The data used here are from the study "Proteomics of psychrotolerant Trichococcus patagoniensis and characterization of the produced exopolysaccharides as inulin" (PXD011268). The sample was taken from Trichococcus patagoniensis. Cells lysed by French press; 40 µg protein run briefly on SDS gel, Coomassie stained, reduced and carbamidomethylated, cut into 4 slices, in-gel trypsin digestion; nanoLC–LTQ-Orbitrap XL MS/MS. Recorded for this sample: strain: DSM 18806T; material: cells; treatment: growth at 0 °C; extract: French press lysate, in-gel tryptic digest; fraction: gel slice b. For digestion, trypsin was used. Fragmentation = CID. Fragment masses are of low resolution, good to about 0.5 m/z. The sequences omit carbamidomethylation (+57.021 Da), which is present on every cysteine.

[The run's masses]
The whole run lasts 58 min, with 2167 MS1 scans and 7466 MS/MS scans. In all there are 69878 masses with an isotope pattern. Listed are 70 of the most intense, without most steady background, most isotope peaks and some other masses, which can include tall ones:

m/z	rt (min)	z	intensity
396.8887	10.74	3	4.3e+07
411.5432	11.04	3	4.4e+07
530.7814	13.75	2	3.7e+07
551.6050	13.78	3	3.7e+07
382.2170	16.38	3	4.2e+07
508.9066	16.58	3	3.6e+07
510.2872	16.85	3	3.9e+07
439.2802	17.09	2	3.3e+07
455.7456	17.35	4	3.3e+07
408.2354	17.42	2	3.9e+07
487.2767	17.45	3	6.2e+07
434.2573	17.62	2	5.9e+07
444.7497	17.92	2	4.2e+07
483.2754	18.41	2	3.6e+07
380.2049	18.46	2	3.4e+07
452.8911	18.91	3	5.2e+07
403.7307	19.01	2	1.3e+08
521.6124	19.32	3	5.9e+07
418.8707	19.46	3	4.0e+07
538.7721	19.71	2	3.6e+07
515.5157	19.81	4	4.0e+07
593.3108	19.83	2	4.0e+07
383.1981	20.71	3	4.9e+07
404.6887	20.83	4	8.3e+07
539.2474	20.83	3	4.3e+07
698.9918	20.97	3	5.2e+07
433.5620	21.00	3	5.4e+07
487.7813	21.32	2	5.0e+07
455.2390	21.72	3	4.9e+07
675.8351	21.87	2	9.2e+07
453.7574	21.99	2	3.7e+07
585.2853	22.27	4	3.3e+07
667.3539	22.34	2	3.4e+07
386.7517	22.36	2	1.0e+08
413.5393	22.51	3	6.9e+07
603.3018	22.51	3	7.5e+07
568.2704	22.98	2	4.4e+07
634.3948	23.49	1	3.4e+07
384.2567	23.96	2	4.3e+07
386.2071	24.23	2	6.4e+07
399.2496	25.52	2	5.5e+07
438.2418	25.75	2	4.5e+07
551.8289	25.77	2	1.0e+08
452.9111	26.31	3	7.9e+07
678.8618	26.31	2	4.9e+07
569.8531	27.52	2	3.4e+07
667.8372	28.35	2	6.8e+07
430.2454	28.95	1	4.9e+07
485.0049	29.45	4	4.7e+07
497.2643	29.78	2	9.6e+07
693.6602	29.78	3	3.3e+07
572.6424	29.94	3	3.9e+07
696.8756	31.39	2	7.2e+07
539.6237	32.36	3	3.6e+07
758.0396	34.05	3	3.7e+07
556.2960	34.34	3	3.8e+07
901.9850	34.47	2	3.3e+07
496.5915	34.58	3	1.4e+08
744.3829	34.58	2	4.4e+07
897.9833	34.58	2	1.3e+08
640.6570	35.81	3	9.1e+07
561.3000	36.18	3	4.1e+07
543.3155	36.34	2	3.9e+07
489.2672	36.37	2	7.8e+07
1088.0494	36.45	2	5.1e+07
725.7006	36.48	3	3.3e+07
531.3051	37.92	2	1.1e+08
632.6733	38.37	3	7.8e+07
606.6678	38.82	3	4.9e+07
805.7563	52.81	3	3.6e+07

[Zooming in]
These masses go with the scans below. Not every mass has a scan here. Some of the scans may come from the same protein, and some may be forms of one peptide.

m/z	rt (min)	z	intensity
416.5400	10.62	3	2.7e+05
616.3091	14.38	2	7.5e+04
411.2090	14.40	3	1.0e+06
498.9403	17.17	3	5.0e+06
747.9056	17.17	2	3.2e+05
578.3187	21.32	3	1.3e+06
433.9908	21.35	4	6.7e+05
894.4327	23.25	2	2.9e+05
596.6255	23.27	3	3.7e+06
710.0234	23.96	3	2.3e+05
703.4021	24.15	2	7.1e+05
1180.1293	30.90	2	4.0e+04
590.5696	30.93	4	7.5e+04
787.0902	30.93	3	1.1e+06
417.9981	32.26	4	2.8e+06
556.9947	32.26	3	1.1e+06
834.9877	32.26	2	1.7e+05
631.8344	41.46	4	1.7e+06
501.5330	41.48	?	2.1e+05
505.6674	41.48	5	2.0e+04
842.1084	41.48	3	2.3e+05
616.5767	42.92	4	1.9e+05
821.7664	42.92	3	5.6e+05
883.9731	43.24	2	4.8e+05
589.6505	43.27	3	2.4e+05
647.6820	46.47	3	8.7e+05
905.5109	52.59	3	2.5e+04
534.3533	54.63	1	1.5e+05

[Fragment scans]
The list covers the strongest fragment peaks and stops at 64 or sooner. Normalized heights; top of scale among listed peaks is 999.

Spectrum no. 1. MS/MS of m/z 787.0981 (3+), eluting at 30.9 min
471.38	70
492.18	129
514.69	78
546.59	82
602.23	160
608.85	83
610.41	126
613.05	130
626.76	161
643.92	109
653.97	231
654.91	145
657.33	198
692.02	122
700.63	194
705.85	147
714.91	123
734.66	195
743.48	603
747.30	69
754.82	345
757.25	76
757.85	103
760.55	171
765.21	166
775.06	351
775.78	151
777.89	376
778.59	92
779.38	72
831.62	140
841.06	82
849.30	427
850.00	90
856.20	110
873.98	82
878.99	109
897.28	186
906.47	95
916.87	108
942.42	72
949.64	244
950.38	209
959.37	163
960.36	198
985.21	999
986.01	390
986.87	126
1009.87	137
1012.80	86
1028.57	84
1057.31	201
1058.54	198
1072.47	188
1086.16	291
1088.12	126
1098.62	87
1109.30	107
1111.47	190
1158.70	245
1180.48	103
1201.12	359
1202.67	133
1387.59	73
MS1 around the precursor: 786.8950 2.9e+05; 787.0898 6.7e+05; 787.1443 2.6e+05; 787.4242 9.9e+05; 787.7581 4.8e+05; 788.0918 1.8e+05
Ion assignments:
m/z 602.23: y5
m/z 959.37: y8 +QND
m/z 1072.47: y9 +L
m/z 714.91: y12++ +KNN
m/z 743.48: y13++ +G
m/z 849.30: y15++ +LV
m/z 949.64: y17++ +SI
m/z 1028.57: y19++ +GT
m/z 1086.16: y20++ +D
m/z 775.06: b8
m/z 765.21: b15++
m/z 942.42: y8-NH3
m/z 757.25: b8-H2O
m/z 747.30: a8
Call: STDGTSILVGKNNLQNDQLTLK
Reliability: good, 90%
Runners-up: nothing close
Protein: Rqc2 homolog RqcH (rqcH, A0A2T5IL44)

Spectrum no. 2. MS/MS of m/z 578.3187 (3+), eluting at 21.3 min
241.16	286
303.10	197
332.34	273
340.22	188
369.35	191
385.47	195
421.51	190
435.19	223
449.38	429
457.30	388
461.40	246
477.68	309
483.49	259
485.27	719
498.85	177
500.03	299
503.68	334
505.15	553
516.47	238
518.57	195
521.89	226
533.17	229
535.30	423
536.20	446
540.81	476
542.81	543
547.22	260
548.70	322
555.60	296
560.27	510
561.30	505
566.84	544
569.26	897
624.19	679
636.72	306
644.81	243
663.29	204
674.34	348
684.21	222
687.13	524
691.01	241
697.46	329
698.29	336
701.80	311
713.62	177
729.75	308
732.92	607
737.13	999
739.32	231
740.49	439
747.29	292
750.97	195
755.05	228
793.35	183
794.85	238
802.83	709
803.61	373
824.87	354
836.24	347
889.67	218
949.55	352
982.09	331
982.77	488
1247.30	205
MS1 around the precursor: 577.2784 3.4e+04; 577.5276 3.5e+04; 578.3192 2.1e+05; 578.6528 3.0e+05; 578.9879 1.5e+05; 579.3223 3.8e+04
Ion assignments:
m/z 624.19: y5
m/z 737.13: y6 +I
m/z 369.35: y6++
m/z 836.24: y7 +V
m/z 569.26: y10++ +PGF
m/z 697.46: y13++ +GAK
m/z 802.83: y15++ +PN
m/z 340.22: b3 +KPN
m/z 449.38: b9++
m/z 498.85: b10++ +V
m/z 555.60: b11++ +I
m/z 636.72: b12++ +Y
m/z 701.80: b13++ +E
m/z 729.75: b14++ +G
Call: KPNGAKPGFVIYEGQK
Reliability: firm, 99%
Runners-up: nothing close
Protein: Rqc2 homolog RqcH (rqcH, A0A2T5IL44)

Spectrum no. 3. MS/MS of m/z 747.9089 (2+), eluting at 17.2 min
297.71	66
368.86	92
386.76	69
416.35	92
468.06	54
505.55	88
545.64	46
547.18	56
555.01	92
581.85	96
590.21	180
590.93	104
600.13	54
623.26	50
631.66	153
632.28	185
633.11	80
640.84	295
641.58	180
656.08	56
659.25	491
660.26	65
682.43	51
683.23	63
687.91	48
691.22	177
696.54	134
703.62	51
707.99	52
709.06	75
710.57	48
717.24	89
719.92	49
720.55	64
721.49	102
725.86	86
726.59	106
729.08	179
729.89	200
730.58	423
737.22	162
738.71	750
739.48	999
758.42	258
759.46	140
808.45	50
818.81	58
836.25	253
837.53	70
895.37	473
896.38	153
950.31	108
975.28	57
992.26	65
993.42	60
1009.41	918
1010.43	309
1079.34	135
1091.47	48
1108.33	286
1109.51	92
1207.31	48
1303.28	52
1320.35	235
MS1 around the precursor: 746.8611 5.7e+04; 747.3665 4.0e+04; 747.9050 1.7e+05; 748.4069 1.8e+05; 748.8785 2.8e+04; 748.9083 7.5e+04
Ion assignments:
m/z 659.25: y5
m/z 758.42: y6 +V
m/z 895.37: y7 +H
m/z 1009.41: y8 +N
m/z 505.55: y8++
m/z 1108.33: y9 +V
m/z 555.01: y9++
m/z 590.21: y10++ +A
m/z 640.84: y11++ +T
m/z 691.22: y12++ +T
m/z 600.13: b6
m/z 737.22: b7 +H
m/z 836.25: b8 +V
m/z 950.31: b9 +N
m/z 1079.34: b10 +E
m/z 1207.31: b11 +Q
m/z 1320.35: b12 +I
m/z 992.26: y8-NH3
m/z 1091.47: y9-NH3
m/z 468.06: b5-H2O
m/z 368.86: b4-H2O or b7++
m/z 738.71: prec-H2O++
m/z 660.26: y5 M+1
m/z 759.46: y6 M+1
m/z 896.38: y7 M+1
m/z 1010.43: y8 M+1
m/z 1109.51: y9 M+1
Call: LTTAVNHVNEQIR
Reliability: firm, 99%
Runners-up: nothing close
Protein: Rqc2 homolog RqcH (rqcH, A0A2T5IL44)

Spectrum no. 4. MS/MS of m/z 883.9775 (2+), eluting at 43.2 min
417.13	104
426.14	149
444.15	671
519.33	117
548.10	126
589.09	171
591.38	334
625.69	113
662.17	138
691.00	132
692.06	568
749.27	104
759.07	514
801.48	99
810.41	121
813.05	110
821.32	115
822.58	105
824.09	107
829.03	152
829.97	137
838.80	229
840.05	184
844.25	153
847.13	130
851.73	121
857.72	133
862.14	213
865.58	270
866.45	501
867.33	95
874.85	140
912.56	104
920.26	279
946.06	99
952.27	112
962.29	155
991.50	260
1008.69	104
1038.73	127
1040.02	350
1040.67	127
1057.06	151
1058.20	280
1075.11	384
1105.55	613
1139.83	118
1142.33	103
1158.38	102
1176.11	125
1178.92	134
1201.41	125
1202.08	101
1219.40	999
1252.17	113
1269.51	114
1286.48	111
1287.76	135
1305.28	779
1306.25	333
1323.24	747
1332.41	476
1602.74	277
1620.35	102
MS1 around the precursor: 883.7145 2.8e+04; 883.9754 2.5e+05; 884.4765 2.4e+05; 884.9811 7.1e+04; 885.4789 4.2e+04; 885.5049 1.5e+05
Ion assignments:
m/z 444.15: y4
m/z 591.38: y5 +F
m/z 692.06: y6 +T
m/z 920.26: y8 +DI
m/z 991.50: y9 +A
m/z 1105.55: y10 +N
m/z 1219.40: y11 +N
m/z 1332.41: y12 +L
m/z 548.10: b5
m/z 662.17: b6 +N
m/z 847.13: b8 +NA
m/z 962.29: b9 +D
m/z 1075.11: b10 +I
m/z 1323.24: b12 +TF
m/z 426.14: y4-H2O
m/z 1201.41: y11-H2O
m/z 417.13: b4-H2O
m/z 759.07: b7-NH3
m/z 1058.20: b10-NH3
m/z 1158.38: b11-H2O
m/z 1602.74: b15-H2O
m/z 874.85: prec-H2O++
Call: TFSVLNNADITFPTVK
Reliability: firm, 99%
Runners-up: nothing close
Protein: Oligopeptidase F (C8U37_10175, A0A2T5IR12)

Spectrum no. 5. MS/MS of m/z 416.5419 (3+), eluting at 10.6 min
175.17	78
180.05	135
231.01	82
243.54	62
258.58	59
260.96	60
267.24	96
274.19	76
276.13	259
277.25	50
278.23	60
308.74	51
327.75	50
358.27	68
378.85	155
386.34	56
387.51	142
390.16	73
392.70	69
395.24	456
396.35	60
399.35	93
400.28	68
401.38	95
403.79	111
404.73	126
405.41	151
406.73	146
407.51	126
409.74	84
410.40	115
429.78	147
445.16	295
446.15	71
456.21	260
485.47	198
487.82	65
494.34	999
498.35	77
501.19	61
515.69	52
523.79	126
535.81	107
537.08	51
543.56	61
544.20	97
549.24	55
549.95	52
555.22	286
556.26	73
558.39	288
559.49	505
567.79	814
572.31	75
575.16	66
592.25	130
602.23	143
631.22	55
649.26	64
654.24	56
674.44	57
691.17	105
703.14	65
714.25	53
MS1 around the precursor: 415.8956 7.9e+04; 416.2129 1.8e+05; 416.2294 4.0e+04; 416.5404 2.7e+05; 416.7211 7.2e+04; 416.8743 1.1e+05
Ion assignments:
m/z 175.17: y1 +R
m/z 274.19: y2 +V
m/z 559.49: y4 +RE
m/z 674.44: y5 +D
m/z 429.78: y7++ +SP
m/z 494.34: y8++ +E
m/z 567.79: y9++ +M(ox)
m/z 390.16: b3 +LM(ox)E
m/z 487.82: b8++
Call: LM(ox)ESPDREVR
Reliability: firm, 99%
Runners-up: nothing close
Protein: Oligopeptidase F (C8U37_10175, A0A2T5IR12)

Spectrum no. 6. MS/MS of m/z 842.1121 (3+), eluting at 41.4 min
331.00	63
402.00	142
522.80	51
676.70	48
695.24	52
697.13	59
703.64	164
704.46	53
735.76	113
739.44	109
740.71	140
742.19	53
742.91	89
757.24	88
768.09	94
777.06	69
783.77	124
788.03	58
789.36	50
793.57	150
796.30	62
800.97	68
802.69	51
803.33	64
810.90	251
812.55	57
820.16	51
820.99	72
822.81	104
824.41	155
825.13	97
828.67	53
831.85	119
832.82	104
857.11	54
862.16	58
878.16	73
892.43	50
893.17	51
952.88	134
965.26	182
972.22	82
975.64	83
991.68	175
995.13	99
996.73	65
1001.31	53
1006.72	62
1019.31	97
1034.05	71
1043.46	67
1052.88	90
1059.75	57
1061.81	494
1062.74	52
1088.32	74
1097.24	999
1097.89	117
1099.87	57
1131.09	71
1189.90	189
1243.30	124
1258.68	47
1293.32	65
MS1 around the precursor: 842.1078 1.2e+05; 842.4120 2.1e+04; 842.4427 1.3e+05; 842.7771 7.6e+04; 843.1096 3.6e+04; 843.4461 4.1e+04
Ion assignments:
m/z 402.00: y4
m/z 739.44: b13++
m/z 768.09: b14++ +G
m/z 803.33: b15++ +A
m/z 831.85: b16++ +G
m/z 952.88: b18++ +EI
m/z 1061.81: b20++ +FA
m/z 1097.24: b21++ +A
m/z 1189.90: b23++ +PS
Call: EHVLSAREEELLAGAGEIFAAPSK
Reliability: good, 90%
Runners-up: nothing close
Protein: Oligopeptidase F (C8U37_10175, A0A2T5IR12)

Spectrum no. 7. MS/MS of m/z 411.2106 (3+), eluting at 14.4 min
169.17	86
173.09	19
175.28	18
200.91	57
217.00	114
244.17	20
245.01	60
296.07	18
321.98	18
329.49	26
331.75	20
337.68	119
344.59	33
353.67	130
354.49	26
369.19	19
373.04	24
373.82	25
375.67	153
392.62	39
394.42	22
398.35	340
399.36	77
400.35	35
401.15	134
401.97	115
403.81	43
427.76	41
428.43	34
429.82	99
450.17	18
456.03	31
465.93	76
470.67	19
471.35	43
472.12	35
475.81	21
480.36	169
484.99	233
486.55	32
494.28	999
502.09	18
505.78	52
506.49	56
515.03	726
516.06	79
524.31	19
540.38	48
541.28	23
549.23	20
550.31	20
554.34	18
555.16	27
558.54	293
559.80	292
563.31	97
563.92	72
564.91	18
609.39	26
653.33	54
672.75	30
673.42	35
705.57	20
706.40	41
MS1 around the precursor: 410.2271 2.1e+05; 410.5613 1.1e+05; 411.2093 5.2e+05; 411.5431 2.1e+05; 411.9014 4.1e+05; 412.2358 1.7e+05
Ion assignments:
m/z 429.82: y7++
m/z 494.28: y8++ +E
m/z 558.54: b5
m/z 673.42: b6 +D
m/z 559.80: y9++ or y4
Call: LMESPDREVR
Reliability: good, 90%
Runners-up: nothing close
Protein: Oligopeptidase F (C8U37_10175, A0A2T5IR12)

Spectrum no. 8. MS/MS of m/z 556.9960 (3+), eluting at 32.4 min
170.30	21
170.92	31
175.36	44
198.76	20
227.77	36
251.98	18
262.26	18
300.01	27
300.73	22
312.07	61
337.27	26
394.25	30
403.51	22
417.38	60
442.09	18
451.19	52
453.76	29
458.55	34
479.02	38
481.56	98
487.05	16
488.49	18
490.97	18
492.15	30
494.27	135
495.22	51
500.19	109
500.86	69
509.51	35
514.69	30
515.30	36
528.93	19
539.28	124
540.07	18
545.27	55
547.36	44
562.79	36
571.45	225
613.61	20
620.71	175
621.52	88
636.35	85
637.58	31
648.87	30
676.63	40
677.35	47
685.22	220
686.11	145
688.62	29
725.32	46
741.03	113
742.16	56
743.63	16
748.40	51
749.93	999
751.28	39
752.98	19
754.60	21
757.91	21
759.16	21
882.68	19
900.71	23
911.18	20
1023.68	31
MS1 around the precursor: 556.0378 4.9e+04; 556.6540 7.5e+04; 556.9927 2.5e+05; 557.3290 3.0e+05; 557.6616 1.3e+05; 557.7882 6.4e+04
Ion assignments:
m/z 175.36: y1 +R
m/z 417.38: y3 +LE
m/z 900.71: y7
m/z 571.45: y9++ +LK
m/z 620.71: y10++ +V
m/z 685.22: y11++ +E
m/z 749.93: y12++ +E
m/z 741.03: y12-H2O++
Call: GIEEVLKINQKLER
Reliability: firm, 99%
Runners-up: nothing close
Protein: Oligopeptidase F (C8U37_10175, A0A2T5IR12)

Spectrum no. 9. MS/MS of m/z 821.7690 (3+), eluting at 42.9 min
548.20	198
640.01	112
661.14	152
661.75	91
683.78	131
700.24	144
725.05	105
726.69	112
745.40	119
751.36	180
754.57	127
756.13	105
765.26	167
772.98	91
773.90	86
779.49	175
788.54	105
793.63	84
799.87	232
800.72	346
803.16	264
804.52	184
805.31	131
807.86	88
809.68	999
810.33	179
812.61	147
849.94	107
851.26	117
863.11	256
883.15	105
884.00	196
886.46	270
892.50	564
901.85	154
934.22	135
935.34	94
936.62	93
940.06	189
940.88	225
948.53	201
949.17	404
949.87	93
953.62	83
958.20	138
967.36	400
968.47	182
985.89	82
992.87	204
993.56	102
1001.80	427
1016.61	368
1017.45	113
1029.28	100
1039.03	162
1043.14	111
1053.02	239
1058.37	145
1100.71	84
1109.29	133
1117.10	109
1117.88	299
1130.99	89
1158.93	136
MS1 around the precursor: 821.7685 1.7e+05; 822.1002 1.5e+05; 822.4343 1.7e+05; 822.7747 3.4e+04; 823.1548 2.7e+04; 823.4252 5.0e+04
Ion assignments:
m/z 548.20: y5
m/z 800.72: b14++
m/z 1001.80: b18++
Call: ALYQTYEGLKNTFATTLSTNVK
Reliability: firm, 99%
Runners-up: nothing close
Protein: Oligopeptidase F (C8U37_10175, A0A2T5IR12)

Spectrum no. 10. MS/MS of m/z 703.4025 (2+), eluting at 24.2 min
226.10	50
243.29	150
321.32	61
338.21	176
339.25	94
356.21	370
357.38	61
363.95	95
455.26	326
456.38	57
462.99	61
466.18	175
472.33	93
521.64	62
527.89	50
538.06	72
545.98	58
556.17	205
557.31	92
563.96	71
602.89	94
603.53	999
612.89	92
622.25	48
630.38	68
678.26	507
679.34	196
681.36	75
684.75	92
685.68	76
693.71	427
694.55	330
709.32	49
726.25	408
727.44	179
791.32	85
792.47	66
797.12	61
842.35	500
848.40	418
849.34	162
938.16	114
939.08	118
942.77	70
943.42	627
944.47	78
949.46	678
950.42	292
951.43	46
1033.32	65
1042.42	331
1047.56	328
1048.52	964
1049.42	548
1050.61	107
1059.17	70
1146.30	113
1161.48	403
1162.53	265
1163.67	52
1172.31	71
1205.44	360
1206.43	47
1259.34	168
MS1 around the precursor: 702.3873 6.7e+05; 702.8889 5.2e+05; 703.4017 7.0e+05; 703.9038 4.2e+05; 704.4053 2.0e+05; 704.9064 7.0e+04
Ion assignments:
m/z 842.35: y7
m/z 943.42: y8 +T
m/z 472.33: y8++
m/z 1042.42: y9 +V
m/z 521.64: y9++
m/z 1205.44: y10 +Y
m/z 603.53: y10++
m/z 363.95: b3 +TVY
m/z 1033.32: b9
m/z 1146.30: b10 +L
m/z 944.47: y8 M+1
m/z 1206.43: y10 M+1
Call: TVYVTPDKELIK
Reliability: firm, 98%
Runners-up: nothing close
Protein: Rqc2 homolog RqcH (rqcH, A0A2T5IL44)

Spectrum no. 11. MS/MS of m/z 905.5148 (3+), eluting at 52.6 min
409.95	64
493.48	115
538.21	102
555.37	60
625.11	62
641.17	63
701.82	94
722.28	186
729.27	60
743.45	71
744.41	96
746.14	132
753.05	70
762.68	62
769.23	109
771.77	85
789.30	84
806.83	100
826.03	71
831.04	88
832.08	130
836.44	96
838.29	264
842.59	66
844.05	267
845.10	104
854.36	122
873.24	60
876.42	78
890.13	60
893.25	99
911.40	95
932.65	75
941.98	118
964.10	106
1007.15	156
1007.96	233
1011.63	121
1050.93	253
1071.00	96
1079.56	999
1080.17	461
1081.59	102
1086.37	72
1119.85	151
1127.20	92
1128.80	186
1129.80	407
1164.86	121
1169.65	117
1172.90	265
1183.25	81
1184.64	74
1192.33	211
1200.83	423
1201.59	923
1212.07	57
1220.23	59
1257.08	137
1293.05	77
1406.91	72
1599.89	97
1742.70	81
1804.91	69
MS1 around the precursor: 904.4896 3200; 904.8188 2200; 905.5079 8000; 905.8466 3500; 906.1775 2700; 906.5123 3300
Ion assignments:
m/z 743.45: y6
m/z 842.59: y7 +V
m/z 964.10: y17++
m/z 1007.96: y18++ +S
m/z 1050.93: y19++ +S
m/z 1079.56: y20++ +G
m/z 1172.90: y22++ +SV
m/z 1201.59: y23++ +G
m/z 844.05: y24+++ +Q
m/z 722.28: b15++
m/z 1742.70: b18 +GIE
m/z 1220.23: b24++
m/z 1192.33: y23-H2O++
m/z 538.21: b6-H2O
m/z 1184.64: b13-H2O
Call: ALQGSVGSSSQSLLKGIEEVLKINQK at M+1
Reliability: good, 90%
Runners-up: nothing close
Protein: Oligopeptidase F (C8U37_10175, A0A2T5IR12)

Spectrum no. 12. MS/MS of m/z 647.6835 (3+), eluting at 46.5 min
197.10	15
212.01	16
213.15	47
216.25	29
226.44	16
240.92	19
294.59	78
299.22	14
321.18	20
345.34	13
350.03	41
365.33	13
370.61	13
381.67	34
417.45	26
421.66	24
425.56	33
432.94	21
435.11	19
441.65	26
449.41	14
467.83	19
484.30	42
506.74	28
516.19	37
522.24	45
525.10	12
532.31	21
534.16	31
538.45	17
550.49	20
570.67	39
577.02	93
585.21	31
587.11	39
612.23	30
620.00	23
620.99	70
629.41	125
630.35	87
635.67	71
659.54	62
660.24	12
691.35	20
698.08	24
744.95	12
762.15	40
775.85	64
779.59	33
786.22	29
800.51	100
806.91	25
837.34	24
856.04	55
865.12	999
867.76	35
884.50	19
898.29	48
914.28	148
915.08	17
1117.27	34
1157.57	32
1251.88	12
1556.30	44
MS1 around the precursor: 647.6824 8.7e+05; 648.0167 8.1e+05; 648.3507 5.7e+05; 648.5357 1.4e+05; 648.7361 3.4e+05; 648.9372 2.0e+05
Ion assignments:
m/z 786.22: y6
m/z 522.24: y8++ +EK
m/z 800.51: y14++
m/z 865.12: y15++ +E
m/z 577.02: y15+++
m/z 213.15: b2 +IV
m/z 898.29: b9
m/z 629.41: a6
m/z 914.28: y7 or y16++
Call: IVEGEEGALEKYLSYLK
Reliability: good, 90%
Runners-up: nothing close
Protein: Oligopeptidase F (C8U37_10175, A0A2T5IR12)

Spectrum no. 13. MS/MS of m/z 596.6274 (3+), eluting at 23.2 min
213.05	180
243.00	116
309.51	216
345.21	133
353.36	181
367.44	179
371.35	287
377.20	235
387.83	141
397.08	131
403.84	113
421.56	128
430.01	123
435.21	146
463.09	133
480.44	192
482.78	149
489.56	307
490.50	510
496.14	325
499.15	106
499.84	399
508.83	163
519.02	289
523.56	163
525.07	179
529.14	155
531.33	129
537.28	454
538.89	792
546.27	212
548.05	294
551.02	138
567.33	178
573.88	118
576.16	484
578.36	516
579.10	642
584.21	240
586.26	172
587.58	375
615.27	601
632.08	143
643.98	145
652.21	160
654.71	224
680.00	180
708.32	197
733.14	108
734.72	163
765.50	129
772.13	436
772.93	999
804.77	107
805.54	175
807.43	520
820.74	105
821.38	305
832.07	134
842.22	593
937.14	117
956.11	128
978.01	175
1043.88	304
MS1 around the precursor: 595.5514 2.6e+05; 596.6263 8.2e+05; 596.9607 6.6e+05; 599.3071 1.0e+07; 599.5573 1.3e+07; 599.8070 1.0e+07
Ion assignments:
m/z 480.44: y4
m/z 537.28: y5 +G
m/z 508.83: y9++
m/z 680.00: y12++ +QDV
m/z 708.32: y13++ +G
m/z 772.93: y14++ +E
m/z 430.01: b4
m/z 772.13: b7 +QDV
m/z 654.71: b12++
m/z 821.38: b15++ +LYG
m/z 345.21: a3
Call: NEEGQDVQLTHGLYGK
Reliability: firm, 99%
Runners-up: nothing close
Protein: Oligopeptidase F (C8U37_10175, A0A2T5IR12)

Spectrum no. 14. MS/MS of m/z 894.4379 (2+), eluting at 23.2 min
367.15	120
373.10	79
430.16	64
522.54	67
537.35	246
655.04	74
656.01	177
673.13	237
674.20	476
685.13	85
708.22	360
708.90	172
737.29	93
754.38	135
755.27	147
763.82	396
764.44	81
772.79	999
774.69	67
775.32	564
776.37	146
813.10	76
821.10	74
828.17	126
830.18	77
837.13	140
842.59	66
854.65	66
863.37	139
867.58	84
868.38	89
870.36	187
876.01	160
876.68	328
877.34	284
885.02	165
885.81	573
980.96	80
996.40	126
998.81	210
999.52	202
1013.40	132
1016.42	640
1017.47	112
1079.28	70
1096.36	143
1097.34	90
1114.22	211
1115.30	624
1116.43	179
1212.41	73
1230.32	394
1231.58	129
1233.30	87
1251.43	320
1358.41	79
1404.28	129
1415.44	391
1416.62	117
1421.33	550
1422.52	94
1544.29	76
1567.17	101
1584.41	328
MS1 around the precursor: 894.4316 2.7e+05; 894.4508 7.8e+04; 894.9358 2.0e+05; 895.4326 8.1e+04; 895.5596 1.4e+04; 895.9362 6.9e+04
The same neutral mass as scan 13, at another charge and at about the same time. The peaks in common include that scan's b4, y5, y13++ and y14++.
Ion assignments:
m/z 367.15: y3 +YGK
m/z 537.35: y5 +GL
m/z 674.20: y6 +H
m/z 775.32: y7 +T
m/z 1016.42: y9 +QL
m/z 1115.30: y10 +V
m/z 1230.32: y11 +D
m/z 1358.41: y12 +Q
m/z 1415.44: y13 +G
m/z 708.22: y13++
m/z 772.79: y14++ +E
m/z 837.13: y15++ +E
m/z 373.10: b3 +NEE
m/z 430.16: b4 +G
m/z 673.13: b6 +QD
m/z 1013.40: b9 +VQL
m/z 1114.22: b10 +T
m/z 1251.43: b11 +H
m/z 1421.33: b13 +GL
m/z 1584.41: b14 +Y
m/z 870.36: y8-H2O
m/z 1212.41: y11-H2O
m/z 655.04: b6-H2O
m/z 656.01: b6-NH3
m/z 755.27: b7-NH3
m/z 996.40: b9-NH3
m/z 1096.36: b10-H2O
m/z 1233.30: b11-H2O
m/z 776.37: y7 M+1
m/z 1017.47: y9 M+1
m/z 1116.43: y10 M+1
m/z 1416.62: y13 M+1
m/z 1422.52: b13 M+1
Call: NEEGQDVQLTHGLYGK
Reliability: firm, 99%
Runners-up: nothing close
Protein: Oligopeptidase F (C8U37_10175, A0A2T5IR12)

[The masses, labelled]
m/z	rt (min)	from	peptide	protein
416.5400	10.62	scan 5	LM(ox)ESPDREVR	Oligopeptidase F (A0A2T5IR12)
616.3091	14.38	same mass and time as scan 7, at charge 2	LMESPDREVR	Oligopeptidase F (A0A2T5IR12)
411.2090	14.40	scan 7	LMESPDREVR	Oligopeptidase F (A0A2T5IR12)
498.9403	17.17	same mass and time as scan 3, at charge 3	LTTAVNHVNEQIR	rqcH
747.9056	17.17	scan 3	LTTAVNHVNEQIR	rqcH
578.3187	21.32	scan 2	KPNGAKPGFVIYEGQK	rqcH
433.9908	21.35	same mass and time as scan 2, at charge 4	KPNGAKPGFVIYEGQK	rqcH
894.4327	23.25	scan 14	NEEGQDVQLTHGLYGK	Oligopeptidase F (A0A2T5IR12)
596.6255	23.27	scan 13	NEEGQDVQLTHGLYGK	Oligopeptidase F (A0A2T5IR12)
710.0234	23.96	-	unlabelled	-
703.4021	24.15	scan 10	TVYVTPDKELIK	rqcH
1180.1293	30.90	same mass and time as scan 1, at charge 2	STDGTSILVGKNNLQNDQLTLK	rqcH
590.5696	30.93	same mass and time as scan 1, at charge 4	STDGTSILVGKNNLQNDQLTLK	rqcH
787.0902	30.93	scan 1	STDGTSILVGKNNLQNDQLTLK	rqcH
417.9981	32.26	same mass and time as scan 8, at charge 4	GIEEVLKINQKLER	Oligopeptidase F (A0A2T5IR12)
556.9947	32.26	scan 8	GIEEVLKINQKLER	Oligopeptidase F (A0A2T5IR12)
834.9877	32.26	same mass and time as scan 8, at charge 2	GIEEVLKINQKLER	Oligopeptidase F (A0A2T5IR12)
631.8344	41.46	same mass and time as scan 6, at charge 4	EHVLSAREEELLAGAGEIFAAPSK	Oligopeptidase F (A0A2T5IR12)
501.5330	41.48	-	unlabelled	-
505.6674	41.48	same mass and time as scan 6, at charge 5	EHVLSAREEELLAGAGEIFAAPSK	Oligopeptidase F (A0A2T5IR12)
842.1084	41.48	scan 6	EHVLSAREEELLAGAGEIFAAPSK	Oligopeptidase F (A0A2T5IR12)
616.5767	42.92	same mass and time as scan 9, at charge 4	ALYQTYEGLKNTFATTLSTNVK	Oligopeptidase F (A0A2T5IR12)
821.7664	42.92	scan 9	ALYQTYEGLKNTFATTLSTNVK	Oligopeptidase F (A0A2T5IR12)
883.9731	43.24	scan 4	TFSVLNNADITFPTVK	Oligopeptidase F (A0A2T5IR12)
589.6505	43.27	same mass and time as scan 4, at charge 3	TFSVLNNADITFPTVK	Oligopeptidase F (A0A2T5IR12)
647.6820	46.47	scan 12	IVEGEEGALEKYLSYLK	Oligopeptidase F (A0A2T5IR12)
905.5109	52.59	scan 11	ALQGSVGSSSQSLLKGIEEVLKINQK at M+1	Oligopeptidase F (A0A2T5IR12)
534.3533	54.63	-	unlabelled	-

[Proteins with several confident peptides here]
- Scans 1, 2, 3 and 10: 4 peptides of Rqc2 homolog RqcH (rqcH, A0A2T5IL44). These scans cover residues 382-394, 452-473 and 535-562 of its 567 residues.
- Scans 4, 5, 6, 7, 8, 9, 11, 12, 13 and 14: 8 peptides of Oligopeptidase F (C8U37_10175, A0A2T5IR12). These scans cover residues 47-75, 151-216, 222-243 and 542-558 of its 605 residues.